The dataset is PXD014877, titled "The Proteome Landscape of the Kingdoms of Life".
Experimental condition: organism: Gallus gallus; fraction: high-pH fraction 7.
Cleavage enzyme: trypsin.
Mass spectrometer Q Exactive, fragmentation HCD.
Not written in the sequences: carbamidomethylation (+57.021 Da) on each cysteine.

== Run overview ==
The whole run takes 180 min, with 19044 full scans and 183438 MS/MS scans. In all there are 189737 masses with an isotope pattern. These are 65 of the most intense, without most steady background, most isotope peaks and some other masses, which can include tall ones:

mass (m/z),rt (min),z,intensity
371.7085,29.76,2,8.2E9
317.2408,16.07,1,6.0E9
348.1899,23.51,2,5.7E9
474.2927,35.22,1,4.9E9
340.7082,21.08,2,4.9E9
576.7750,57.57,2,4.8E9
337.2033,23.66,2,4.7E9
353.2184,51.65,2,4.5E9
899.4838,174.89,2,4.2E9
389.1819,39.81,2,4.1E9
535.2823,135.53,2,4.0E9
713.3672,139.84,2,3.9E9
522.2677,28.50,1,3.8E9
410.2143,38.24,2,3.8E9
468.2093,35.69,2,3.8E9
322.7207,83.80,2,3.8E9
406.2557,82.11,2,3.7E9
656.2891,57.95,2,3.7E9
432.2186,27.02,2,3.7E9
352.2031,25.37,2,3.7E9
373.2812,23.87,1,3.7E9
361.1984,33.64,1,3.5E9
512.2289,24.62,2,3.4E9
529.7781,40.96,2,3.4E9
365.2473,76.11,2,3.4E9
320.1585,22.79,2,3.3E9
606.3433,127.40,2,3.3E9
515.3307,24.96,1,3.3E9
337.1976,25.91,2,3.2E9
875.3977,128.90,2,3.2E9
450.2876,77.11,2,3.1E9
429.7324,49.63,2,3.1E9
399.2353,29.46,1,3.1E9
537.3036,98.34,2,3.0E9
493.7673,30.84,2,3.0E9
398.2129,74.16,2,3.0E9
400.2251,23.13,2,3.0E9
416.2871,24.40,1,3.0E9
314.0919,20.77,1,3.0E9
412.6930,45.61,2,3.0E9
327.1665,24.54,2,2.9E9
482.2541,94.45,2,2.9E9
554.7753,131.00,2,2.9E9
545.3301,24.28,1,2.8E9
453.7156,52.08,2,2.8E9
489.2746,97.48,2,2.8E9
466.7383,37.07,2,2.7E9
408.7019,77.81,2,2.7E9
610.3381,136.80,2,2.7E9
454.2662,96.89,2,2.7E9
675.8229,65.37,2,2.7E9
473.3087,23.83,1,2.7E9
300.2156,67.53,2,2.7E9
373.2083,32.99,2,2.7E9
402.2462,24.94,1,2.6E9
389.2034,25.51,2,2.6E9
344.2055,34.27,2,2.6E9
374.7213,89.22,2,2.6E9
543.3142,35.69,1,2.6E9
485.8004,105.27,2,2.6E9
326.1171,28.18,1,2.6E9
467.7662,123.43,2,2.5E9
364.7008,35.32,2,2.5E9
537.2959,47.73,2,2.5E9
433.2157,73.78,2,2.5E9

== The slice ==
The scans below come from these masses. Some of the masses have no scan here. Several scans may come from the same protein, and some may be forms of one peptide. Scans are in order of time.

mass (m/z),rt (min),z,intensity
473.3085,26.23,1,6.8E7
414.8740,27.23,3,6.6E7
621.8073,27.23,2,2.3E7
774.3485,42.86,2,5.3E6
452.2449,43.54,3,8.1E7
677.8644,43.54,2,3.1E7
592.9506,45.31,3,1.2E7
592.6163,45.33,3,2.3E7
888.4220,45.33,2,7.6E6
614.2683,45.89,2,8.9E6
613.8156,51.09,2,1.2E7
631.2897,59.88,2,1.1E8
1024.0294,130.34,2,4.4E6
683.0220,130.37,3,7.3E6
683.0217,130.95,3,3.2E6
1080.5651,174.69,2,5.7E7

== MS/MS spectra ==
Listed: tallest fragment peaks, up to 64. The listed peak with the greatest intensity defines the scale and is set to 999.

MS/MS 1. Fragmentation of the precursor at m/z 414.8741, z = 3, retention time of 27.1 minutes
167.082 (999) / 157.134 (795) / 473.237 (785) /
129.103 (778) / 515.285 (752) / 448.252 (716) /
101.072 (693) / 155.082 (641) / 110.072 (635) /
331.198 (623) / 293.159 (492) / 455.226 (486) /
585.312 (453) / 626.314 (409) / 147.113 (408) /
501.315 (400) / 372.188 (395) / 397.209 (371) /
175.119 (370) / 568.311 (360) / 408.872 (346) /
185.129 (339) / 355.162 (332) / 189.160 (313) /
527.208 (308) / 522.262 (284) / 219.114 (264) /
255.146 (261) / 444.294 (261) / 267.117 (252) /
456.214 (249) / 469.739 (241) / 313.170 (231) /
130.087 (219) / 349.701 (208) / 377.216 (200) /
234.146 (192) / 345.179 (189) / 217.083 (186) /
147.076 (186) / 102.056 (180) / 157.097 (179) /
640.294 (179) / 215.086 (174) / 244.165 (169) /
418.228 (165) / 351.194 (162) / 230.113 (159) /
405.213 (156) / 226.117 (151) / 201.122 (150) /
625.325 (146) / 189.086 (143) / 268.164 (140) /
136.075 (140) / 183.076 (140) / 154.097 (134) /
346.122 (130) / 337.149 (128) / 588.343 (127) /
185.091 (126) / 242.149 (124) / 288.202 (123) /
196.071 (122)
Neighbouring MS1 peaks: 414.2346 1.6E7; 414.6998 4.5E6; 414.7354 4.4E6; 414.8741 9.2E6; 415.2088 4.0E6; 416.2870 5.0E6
Ion assignments:
* 175.119 = y1
* 377.216 = y3
* 448.252 = y4
* 585.312 = y5
* 293.159 = y5^2
* 349.701 = y6^2
* 522.262 = y9^2
* 372.188 = y10^3
* 469.739 = y8-H2O^2
* 183.076 = b2-NH3
* 527.208 = b5-H2O
* 640.294 = b6-H2O
* 101.072 = a1
* 408.872 = parent-H2O^3
* 346.122 = SEE internal
* 102.056 = Imm-E
* 110.072 = Imm-H
Ranked matches:
  QASEELHATTR, 99%
Protein: Marker of proliferation Ki-67 (MKI67, A0A8V0XI12)

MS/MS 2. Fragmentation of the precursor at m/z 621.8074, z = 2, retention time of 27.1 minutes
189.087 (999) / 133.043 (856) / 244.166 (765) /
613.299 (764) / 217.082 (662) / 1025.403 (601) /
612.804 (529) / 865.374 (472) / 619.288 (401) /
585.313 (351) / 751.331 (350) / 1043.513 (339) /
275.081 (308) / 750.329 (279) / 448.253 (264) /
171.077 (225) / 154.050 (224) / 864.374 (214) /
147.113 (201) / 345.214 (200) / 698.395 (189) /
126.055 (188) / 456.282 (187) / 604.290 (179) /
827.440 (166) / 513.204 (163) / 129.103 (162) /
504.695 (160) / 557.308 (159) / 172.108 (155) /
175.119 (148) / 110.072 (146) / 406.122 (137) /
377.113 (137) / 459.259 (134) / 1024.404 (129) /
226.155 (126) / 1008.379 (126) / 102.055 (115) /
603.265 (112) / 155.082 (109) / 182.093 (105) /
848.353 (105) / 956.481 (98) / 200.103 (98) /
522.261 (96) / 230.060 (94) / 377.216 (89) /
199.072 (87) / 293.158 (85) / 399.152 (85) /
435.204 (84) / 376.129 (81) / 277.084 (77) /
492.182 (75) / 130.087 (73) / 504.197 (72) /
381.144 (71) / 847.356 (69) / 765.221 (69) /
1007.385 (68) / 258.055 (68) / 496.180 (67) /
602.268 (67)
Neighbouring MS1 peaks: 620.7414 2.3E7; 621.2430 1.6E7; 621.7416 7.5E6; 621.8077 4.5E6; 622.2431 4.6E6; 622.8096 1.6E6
The same neutral mass as scan 1, at another charge and at about the same time. The peaks in common include scan 1's y1, y3, y4, y5, y5^2 and y9^2.
Ion assignments:
* 175.119 = y1
* 377.216 = y3
* 448.253 = y4
* 585.313 = y5
* 293.158 = y5^2
* 698.395 = y6
* 827.440 = y7
* 956.481 = y8
* 1043.513 = y9
* 522.261 = y9^2
* 200.103 = b2
* 182.093 = b2-H2O
* 399.152 = b4-NH3
* 172.108 = a2
* 612.804 = parent-H2O^2
* 613.299 = parent-NH3^2
* 102.055 = Imm-E
* 110.072 = Imm-H
Ranked matches:
  QASEELHATTR, 99%
Protein: Marker of proliferation Ki-67 (MKI67, A0A8V0XI12)

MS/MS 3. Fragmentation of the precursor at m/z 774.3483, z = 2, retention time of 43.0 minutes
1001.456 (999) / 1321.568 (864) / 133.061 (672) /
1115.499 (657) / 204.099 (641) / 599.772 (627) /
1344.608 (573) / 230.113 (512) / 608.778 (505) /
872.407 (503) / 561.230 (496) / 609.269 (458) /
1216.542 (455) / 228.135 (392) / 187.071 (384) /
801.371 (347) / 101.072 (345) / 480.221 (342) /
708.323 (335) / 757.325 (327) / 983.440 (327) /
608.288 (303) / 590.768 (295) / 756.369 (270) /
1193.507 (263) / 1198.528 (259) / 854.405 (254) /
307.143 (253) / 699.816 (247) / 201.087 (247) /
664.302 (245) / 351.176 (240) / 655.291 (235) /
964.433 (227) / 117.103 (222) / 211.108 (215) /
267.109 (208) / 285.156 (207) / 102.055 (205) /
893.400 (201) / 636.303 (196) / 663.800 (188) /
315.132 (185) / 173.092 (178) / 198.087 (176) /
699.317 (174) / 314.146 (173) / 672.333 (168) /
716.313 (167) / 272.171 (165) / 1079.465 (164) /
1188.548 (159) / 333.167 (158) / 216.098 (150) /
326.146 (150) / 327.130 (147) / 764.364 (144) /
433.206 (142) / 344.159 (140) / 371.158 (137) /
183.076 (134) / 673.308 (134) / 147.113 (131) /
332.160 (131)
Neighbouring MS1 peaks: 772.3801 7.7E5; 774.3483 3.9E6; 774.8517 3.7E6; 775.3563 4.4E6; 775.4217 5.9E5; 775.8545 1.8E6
Ion assignments:
* 133.061 = y1
* 204.099 = y2
* 332.160 = y3
* 433.206 = y4
* 201.087 = b2
* 672.333 = b6
* 801.371 = b7
* 872.407 = b8
* 1001.456 = b9
* 1115.499 = b10
* 1216.542 = b11
* 608.778 = b11^2
* 1344.608 = b12
* 708.323 = b13^2
* 187.071 = y2-NH3
* 314.146 = y3-H2O
* 315.132 = y3-NH3
* 183.076 = b2-H2O
* 854.405 = b8-H2O
* 983.440 = b9-H2O
* 1198.528 = b11-H2O
* 599.772 = b11-H2O^2
* 663.800 = b12-H2O^2
* 699.317 = b13-H2O^2
* 699.816 = b13-NH3^2
* 102.055 = a1
* 173.092 = a2
* 1188.548 = a11
* 198.087 = NT-H2O internal
* 216.098 = NT internal
* 230.113 = TQ internal
* 326.146 = NTQ-H2O internal
* 344.159 = NTQ internal
* 101.072 = Imm-Q
* 664.302 = b12-H2O^2+i
Ranked matches:
  EASLRDEAENTQAN, 99%
Protein: Marker of proliferation Ki-67 (MKI67, A0A8V0XI12)

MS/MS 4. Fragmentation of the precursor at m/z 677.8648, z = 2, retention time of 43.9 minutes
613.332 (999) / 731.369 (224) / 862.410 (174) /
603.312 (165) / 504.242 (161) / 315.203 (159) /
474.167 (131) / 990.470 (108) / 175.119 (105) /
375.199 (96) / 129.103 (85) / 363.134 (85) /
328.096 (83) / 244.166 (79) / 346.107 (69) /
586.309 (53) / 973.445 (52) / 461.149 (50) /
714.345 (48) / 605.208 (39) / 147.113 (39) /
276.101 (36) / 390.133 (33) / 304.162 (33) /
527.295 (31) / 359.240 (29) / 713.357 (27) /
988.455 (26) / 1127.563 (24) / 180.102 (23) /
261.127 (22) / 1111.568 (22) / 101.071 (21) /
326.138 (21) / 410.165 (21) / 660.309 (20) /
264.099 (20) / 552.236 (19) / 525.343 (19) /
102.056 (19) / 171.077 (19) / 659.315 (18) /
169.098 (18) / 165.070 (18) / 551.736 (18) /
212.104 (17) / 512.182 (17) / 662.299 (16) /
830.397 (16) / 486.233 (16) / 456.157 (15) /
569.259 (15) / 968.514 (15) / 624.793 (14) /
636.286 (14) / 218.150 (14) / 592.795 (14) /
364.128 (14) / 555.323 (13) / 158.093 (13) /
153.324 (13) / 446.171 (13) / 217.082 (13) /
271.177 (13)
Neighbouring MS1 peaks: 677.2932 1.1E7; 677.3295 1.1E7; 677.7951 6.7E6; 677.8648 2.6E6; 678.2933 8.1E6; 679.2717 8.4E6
Ion assignments:
* 147.113 = y1
* 244.166 = y2
* 315.203 = y3
* 525.343 = y5
* 1127.563 = y10
* 830.397 = b7
* 1111.568 = b10
* 129.103 = y1-H2O
* 102.056 = Imm-E
Ranked matches:
  KVENTEEPIAPK, 90%
Protein: Marker of proliferation Ki-67 (MKI67, A0A8V0XI12)
Apparently also in the isolation window: ESM(ox)QMQVEAER/2 at m/z 677.29, with y1 175.119, b2 217.082, y2 304.162, y3 375.199, y4 504.242, y5 603.312, y6 731.369, y7 862.410, y8 990.470

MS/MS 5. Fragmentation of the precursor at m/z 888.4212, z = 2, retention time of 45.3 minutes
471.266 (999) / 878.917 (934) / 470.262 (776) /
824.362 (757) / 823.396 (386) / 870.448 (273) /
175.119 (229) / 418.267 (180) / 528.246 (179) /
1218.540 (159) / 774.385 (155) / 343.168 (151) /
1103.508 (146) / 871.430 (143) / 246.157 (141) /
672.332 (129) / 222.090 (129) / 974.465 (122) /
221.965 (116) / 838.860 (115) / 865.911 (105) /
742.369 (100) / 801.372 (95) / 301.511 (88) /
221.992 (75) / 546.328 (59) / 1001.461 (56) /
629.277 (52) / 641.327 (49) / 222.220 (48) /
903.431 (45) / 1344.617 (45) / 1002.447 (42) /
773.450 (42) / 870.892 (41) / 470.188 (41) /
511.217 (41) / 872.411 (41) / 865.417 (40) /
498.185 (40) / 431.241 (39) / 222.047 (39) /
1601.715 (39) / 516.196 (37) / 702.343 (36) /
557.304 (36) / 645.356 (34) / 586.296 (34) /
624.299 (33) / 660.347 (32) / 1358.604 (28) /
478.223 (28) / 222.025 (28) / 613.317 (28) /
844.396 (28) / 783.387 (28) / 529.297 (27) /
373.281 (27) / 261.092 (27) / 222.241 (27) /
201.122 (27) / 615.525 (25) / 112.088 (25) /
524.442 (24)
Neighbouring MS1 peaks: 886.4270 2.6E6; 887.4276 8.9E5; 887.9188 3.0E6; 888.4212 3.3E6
Ion assignments:
* 175.119 = y1
* 246.157 = y2
* 431.241 = y4
* 660.347 = y6
* 774.385 = y7
* 903.431 = y8
* 974.465 = y9
* 1103.508 = y10
* 1218.540 = y11
* 823.396 = y15^2
* 557.304 = b5
* 672.332 = b6
* 801.372 = b7
* 872.411 = b8
* 1001.461 = b9
* 1344.617 = b12
* 343.168 = y3-NH3
* 878.917 = parent-H2O^2
* 112.088 = Imm-R-NH3
Ranked matches:
  EASLRDEAENTQANAR as its M+1 isotope, 99%
Protein: Marker of proliferation Ki-67 (MKI67, A0A8V0XI12)

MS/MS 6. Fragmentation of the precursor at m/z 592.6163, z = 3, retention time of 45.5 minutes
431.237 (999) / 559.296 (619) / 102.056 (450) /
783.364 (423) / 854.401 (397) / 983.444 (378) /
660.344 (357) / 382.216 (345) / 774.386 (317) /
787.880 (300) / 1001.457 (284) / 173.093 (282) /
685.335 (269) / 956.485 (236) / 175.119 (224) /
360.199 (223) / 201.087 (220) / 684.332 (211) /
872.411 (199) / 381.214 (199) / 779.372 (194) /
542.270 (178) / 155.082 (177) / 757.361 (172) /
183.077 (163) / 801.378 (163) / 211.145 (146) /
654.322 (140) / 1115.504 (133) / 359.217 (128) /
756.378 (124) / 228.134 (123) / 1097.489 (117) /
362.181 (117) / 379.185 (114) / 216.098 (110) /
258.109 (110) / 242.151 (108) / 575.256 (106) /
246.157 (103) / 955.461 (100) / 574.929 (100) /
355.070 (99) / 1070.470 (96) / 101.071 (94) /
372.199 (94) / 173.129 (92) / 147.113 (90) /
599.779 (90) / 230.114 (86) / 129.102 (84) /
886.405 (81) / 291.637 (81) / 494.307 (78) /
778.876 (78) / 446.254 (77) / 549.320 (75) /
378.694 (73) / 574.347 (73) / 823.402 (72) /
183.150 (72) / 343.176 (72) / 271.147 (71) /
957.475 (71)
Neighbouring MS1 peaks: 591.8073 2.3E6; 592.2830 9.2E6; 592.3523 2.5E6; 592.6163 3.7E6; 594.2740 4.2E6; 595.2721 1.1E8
Ion assignments:
* 175.119 = y1
* 246.157 = y2
* 360.199 = y3
* 431.237 = y4
* 559.296 = y5
* 660.344 = y6
* 774.386 = y7
* 787.880 = y14^2
* 823.402 = y15^2
* 201.087 = b2
* 801.378 = b7
* 872.411 = b8
* 1001.457 = b9
* 1115.504 = b10
* 343.176 = y3-NH3
* 542.270 = y5-NH3
* 756.378 = y7-H2O
* 757.361 = y7-NH3
* 378.694 = y7-H2O^2
* 379.185 = y7-NH3^2
* 886.405 = y8-NH3
* 778.876 = y14-H2O^2
* 779.372 = y14-NH3^2
* 183.077 = b2-H2O
* 654.322 = b6-H2O
* 783.364 = b7-H2O
* 854.401 = b8-H2O
* 983.444 = b9-H2O
* 1097.489 = b10-H2O
* 102.056 = a1
* 173.093 = a2
* 216.098 = NT internal
* 230.114 = TQ internal
* 101.071 = Imm-Q
Ranked matches:
  EASLRDEAENTQANAR as its M+1 isotope, 99%
Protein: Marker of proliferation Ki-67 (MKI67, A0A8V0XI12)

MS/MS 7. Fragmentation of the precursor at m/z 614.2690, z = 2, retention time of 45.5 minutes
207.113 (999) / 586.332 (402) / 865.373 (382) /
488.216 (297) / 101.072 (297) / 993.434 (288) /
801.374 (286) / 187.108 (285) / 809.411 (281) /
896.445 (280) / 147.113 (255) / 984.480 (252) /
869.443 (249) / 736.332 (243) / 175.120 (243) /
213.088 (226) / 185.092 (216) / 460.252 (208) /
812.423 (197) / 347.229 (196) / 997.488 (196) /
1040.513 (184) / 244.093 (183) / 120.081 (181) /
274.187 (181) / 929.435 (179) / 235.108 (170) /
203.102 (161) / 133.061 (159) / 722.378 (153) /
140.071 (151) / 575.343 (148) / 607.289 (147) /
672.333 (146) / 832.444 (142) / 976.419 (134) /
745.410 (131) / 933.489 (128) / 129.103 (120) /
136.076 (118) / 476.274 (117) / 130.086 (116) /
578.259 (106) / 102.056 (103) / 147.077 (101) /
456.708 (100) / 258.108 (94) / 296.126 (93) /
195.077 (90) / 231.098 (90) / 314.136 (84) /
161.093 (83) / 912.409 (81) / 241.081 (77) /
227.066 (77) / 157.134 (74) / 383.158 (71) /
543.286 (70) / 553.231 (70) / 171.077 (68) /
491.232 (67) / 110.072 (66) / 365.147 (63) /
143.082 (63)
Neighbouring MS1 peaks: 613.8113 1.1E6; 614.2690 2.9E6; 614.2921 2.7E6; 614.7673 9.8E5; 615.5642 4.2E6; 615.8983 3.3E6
Ion assignments:
* 175.120 = y1
* 274.187 = y2
* 460.252 = y4
* 607.289 = y5
* 736.332 = y6
* 865.373 = y7
* 993.434 = y8
* 235.108 = b2
* 543.286 = y5-CH4SO
* 672.333 = y6-CH4SO
* 801.374 = y7-CH4SO
* 929.435 = y8-CH4SO
* 488.216 = y8-H2O^2
* 207.113 = a2
* 101.072 = Imm-Q
* 102.056 = Imm-E
* 120.081 = Imm-F
Ranked matches:
  SFQEEM(ox)GEVR, 99%
Protein: Marker of proliferation Ki-67 (MKI67, A0A8V0XI12)

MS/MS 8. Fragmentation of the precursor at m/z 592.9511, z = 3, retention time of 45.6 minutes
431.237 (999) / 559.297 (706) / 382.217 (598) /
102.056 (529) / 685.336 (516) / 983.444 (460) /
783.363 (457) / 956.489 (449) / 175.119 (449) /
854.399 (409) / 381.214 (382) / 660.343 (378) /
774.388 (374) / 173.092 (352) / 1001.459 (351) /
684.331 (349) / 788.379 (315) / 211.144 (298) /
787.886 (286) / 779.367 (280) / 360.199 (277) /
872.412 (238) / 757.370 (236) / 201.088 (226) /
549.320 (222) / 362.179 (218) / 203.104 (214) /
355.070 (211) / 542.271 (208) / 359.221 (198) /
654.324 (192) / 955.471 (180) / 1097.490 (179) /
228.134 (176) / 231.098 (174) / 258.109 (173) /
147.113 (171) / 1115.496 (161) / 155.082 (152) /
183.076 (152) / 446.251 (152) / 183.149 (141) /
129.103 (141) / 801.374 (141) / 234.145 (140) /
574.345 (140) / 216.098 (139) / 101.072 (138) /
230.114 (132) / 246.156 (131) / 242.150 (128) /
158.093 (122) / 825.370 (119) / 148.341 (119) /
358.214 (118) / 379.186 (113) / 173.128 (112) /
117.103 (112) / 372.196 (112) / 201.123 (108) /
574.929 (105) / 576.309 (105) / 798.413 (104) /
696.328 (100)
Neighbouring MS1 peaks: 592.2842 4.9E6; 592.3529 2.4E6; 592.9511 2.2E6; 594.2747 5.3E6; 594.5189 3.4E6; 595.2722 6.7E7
Ion assignments:
* 175.119 = y1
* 246.156 = y2
* 360.199 = y3
* 431.237 = y4
* 559.297 = y5
* 660.343 = y6
* 774.388 = y7
* 787.886 = y14^2
* 201.088 = b2
* 801.374 = b7
* 872.412 = b8
* 1001.459 = b9
* 1115.496 = b10
* 158.093 = y1-NH3
* 542.271 = y5-NH3
* 379.186 = y7-NH3^2
* 779.367 = y14-NH3^2
* 183.076 = b2-H2O
* 654.324 = b6-H2O
* 783.363 = b7-H2O
* 854.399 = b8-H2O
* 983.444 = b9-H2O
* 1097.490 = b10-H2O
* 102.056 = a1
* 173.092 = a2
* 173.128 = SL-CO internal
* 201.123 = SL internal
* 216.098 = NT internal
* 230.114 = TQ internal
* 101.072 = Imm-Q
Ranked matches:
  EASLRDEAENTQANAR as its M+2 isotope, 99%
Protein: Marker of proliferation Ki-67 (MKI67, A0A8V0XI12)

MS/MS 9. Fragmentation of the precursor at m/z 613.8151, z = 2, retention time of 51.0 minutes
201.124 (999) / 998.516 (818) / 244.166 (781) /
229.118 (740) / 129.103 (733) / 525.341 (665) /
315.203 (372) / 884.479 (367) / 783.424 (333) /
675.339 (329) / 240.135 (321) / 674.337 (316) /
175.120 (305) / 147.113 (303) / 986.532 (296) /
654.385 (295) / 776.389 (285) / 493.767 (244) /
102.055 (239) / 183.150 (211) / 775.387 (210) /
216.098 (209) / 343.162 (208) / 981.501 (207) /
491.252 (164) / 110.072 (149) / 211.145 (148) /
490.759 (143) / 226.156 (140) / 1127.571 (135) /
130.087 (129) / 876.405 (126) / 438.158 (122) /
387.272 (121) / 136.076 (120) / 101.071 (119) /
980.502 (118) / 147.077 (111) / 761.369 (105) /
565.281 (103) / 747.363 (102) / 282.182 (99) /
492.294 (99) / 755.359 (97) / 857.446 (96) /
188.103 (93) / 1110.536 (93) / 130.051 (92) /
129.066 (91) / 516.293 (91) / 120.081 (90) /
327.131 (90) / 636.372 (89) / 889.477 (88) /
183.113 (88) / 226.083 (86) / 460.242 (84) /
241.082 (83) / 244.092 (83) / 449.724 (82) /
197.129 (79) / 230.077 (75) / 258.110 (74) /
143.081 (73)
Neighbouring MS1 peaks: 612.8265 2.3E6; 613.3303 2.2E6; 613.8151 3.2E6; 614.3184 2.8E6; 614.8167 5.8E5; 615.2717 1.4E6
Compared with scan 4, this peptide measures about 128.10 Da lighter. The peaks in common include scan 4's y1, y2, y3, y5 and y10.
Ion assignments:
* 147.113 = y1
* 244.166 = y2
* 315.203 = y3
* 525.341 = y5
* 654.385 = y6
* 783.424 = y7
* 884.479 = y8
* 998.516 = y9
* 1127.571 = y10
* 229.118 = b2
* 343.162 = b3
* 129.103 = y1-H2O
* 130.087 = y1-NH3
* 226.156 = y2-H2O
* 636.372 = y6-H2O
* 980.502 = y9-H2O
* 490.759 = y9-H2O^2
* 491.252 = y9-NH3^2
* 1110.536 = y10-NH3
* 201.124 = a2
* 183.150 = PI-CO internal
* 188.103 = NT-CO internal
* 211.145 = PI internal
* 216.098 = NT internal
* 226.083 = EN-H2O internal
* 244.092 = EN internal
* 282.182 = PIA internal
* 102.055 = Imm-E
Ranked matches:
  VENTEEPIAPK, 99%
Protein: Marker of proliferation Ki-67 (MKI67, A0A8V0XI12)

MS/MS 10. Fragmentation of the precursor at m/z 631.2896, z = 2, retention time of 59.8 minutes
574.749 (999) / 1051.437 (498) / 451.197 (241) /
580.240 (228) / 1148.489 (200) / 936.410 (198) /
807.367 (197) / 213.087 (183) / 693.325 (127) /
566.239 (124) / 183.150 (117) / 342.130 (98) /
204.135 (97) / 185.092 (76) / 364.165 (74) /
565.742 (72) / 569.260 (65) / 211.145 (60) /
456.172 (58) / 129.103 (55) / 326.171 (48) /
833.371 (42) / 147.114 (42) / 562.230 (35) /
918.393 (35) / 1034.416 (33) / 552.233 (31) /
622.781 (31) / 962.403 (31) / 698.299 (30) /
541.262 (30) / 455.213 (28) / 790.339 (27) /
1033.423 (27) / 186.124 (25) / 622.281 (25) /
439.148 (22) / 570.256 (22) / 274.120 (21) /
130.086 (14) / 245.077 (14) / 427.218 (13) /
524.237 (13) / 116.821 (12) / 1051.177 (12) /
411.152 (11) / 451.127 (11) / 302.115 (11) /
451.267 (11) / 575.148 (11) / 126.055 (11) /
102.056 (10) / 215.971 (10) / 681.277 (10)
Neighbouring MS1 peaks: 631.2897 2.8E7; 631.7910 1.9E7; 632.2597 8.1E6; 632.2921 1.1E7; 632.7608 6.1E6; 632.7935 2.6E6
Ion assignments:
* 147.114 = y1
* 204.135 = y2
* 364.165 = y3
* 451.197 = y4
* 580.240 = y5
* 693.325 = y6
* 807.367 = y7
* 936.410 = y8
* 1051.437 = y9
* 1148.489 = y10
* 574.749 = y10^2
* 211.145 = b2
* 326.171 = b3
* 455.213 = b4
* 569.260 = b5
* 129.103 = y1-H2O
* 130.086 = y1-NH3
* 186.124 = y2-H2O
* 562.230 = y5-H2O
* 790.339 = y7-NH3
* 918.393 = y8-H2O
* 1033.423 = y9-H2O
* 1034.416 = y9-NH3
* 565.742 = y10-H2O^2
* 566.239 = y10-NH3^2
* 552.233 = b5-NH3
* 183.150 = a2
* 427.218 = a4
* 541.262 = a5
* 622.281 = parent-H2O^2
* 622.781 = parent-NH3^2
* 185.092 = PD-CO internal
* 213.087 = PD internal
* 245.077 = DE internal
* 342.130 = PDE internal
* 456.172 = PDEN internal
* 698.299 = PDENLE internal
* 102.056 = Imm-E
Ranked matches:
  LPDENLESCGK, 99%
Protein: Marker of proliferation Ki-67 (MKI67, A0A8V0XI12)

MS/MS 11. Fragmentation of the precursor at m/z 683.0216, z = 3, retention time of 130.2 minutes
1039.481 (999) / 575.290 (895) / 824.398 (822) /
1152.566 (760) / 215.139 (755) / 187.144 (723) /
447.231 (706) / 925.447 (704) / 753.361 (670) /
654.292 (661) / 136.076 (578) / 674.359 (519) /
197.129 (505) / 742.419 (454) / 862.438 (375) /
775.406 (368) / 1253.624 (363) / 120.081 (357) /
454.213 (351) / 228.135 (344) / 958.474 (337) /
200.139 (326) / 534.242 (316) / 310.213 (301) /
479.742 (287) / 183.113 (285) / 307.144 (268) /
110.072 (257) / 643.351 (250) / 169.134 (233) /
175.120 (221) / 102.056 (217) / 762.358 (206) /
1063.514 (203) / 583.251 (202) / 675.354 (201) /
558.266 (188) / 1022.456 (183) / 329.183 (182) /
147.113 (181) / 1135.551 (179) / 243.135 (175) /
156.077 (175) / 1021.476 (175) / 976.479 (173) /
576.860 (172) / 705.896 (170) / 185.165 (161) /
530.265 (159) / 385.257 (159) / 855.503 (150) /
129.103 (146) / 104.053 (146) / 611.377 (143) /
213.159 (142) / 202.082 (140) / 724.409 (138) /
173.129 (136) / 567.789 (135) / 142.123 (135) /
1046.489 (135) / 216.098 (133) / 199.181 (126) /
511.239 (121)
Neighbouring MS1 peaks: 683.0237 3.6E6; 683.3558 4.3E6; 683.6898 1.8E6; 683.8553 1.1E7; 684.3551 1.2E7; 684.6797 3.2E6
Ion assignments:
* 175.120 = y1
* 447.231 = y4
* 575.290 = y5
* 674.359 = y6
* 775.406 = y7
* 862.438 = y8
* 976.479 = y9
* 1063.514 = y10
* 530.265 = b5
* 643.351 = b6
* 742.419 = b7
* 855.503 = b8
* 558.266 = y5-NH3
* 958.474 = y9-H2O
* 479.742 = y9-H2O^2
* 1046.489 = y10-NH3
* 724.409 = b7-H2O
* 329.183 = TVQ internal
* 611.377 = PTTVLV internal
* 102.056 = Imm-E
* 104.053 = Imm-M
Ranked matches:
  MPTTVLVLESNSTVQGTNR, 99%
Protein: Marker of proliferation Ki-67 (MKI67, A0A8V0XI12)
Apparently also in the isolation window: ITLNTAVAEFCK/2 at m/z 683.86, with y1 147.113, b2 215.139, y2 307.144, y3 454.213, y4 583.251, y5 654.292, y6 753.361, y7 824.398, y8 925.447, y10 1152.566, y11 1253.624

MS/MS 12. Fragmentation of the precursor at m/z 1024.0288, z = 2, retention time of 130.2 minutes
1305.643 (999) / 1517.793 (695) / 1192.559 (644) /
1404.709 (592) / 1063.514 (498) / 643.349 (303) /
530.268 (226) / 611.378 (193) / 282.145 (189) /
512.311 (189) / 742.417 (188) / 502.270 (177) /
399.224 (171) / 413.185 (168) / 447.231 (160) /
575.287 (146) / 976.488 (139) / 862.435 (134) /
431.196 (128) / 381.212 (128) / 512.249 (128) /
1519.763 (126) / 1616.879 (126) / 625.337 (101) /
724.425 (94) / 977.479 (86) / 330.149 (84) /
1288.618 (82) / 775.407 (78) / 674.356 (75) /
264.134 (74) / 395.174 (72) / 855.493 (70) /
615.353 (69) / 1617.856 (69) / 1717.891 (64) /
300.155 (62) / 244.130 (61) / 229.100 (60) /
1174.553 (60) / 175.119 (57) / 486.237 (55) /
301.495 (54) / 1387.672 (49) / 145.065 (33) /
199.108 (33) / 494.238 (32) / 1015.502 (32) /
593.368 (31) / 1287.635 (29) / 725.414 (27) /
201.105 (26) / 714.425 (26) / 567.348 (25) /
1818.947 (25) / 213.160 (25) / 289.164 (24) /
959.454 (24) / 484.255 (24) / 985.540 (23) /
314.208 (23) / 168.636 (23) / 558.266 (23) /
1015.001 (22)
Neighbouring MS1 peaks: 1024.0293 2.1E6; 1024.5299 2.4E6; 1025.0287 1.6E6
The same neutral mass as scan 11, at another charge and at about the same time. Recurring here: that scan's y1, y4, y5, y6, y7, y8, y9 and y10.
Ion assignments:
* 175.119 = y1
* 289.164 = y2
* 447.231 = y4
* 575.287 = y5
* 674.356 = y6
* 775.407 = y7
* 862.435 = y8
* 976.488 = y9
* 1063.514 = y10
* 1192.559 = y11
* 1305.643 = y12
* 1404.709 = y13
* 1517.793 = y14
* 1616.879 = y15
* 1717.891 = y16
* 1818.947 = y17
* 229.100 = b2
* 330.149 = b3
* 431.196 = b4
* 530.268 = b5
* 643.349 = b6
* 742.417 = b7
* 855.493 = b8
* 558.266 = y5-NH3
* 959.454 = y9-NH3
* 1174.553 = y11-H2O
* 1287.635 = y12-H2O
* 1288.618 = y12-NH3
* 1387.672 = y13-NH3
* 413.185 = b4-H2O
* 512.249 = b5-H2O
* 625.337 = b6-H2O
* 201.105 = a2
* 502.270 = a5
* 615.353 = a6
* 714.425 = a7
* 199.108 = PT internal
* 213.160 = VL internal
* 282.145 = PTT-H2O internal
* 300.155 = PTT internal
* 314.208 = TVL internal
* 399.224 = PTTV internal
* 512.311 = PTTVL internal
* 611.378 = PTTVLV internal
Ranked matches:
  MPTTVLVLESNSTVQGTNR, 99%
Protein: Marker of proliferation Ki-67 (MKI67, A0A8V0XI12)

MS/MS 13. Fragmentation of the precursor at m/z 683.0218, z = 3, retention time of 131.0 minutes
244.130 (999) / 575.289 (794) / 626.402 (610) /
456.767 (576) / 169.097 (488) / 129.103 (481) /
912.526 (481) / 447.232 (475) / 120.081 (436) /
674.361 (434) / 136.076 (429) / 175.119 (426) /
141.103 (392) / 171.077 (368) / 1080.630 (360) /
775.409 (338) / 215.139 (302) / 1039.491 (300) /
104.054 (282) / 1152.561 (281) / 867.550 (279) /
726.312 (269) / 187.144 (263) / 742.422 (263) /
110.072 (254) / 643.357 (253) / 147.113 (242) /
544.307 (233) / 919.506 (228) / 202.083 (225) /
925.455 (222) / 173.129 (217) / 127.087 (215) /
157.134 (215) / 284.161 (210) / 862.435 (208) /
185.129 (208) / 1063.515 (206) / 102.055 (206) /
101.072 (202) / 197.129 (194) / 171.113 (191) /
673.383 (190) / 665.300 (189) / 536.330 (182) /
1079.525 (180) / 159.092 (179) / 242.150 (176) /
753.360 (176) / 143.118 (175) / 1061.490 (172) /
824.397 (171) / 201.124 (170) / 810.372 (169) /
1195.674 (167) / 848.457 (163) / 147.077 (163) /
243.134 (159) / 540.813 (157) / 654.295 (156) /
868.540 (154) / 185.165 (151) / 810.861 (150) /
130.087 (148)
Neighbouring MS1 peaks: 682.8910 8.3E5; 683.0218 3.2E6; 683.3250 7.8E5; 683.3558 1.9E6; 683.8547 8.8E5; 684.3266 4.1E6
The same neutral mass as scan 12, at another charge. Shared peaks include that scan's b7, y1, y4, y5, y6, y7, y8 and y10.
Ion assignments:
* 175.119 = y1
* 447.232 = y4
* 575.289 = y5
* 674.361 = y6
* 775.409 = y7
* 862.435 = y8
* 1063.515 = y10
* 643.357 = b6
* 742.422 = b7
* 101.072 = Imm-Q
* 102.055 = Imm-E
* 104.054 = Imm-M
Ranked matches:
  MPTTVLVLESNSTVQGTNR, 99%
Protein: Marker of proliferation Ki-67 (MKI67, A0A8V0XI12)
Apparently also in the isolation window: ITLNTAVAEFCK/2 at m/z 683.86, with y1 147.113, b2 215.139, y5 654.295, y6 753.360, y7 824.397, y9 1039.491

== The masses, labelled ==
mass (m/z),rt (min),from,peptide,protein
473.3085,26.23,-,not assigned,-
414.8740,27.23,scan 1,QASEELHATTR,MKI67
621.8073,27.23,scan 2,QASEELHATTR,MKI67
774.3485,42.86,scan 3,EASLRDEAENTQAN,MKI67
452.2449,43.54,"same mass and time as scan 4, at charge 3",KVENTEEPIAPK,MKI67
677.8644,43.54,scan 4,KVENTEEPIAPK,MKI67
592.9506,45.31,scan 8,EASLRDEAENTQANAR as its M+2 isotope,MKI67
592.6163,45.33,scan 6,EASLRDEAENTQANAR as its M+1 isotope,MKI67
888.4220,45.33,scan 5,EASLRDEAENTQANAR as its M+1 isotope,MKI67
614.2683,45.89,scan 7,SFQEEM(ox)GEVR,MKI67
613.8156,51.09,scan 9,VENTEEPIAPK,MKI67
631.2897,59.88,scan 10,LPDENLESCGK,MKI67
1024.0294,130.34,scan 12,MPTTVLVLESNSTVQGTNR,MKI67
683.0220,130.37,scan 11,MPTTVLVLESNSTVQGTNR,MKI67
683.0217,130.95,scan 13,MPTTVLVLESNSTVQGTNR,MKI67
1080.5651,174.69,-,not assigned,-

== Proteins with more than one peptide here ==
- Scans 1, 2, 3, 4, 5, 6, 7, 8, 9, 10, 11, 12 and 13: 8 peptides of Marker of proliferation Ki-67 (MKI67, A0A8V0XI12). These scans cover residues 1533-1542, 1603-1613, 1697-1708, 1720-1730, 1822-1837 and 1855-1873 of its 2540 residues.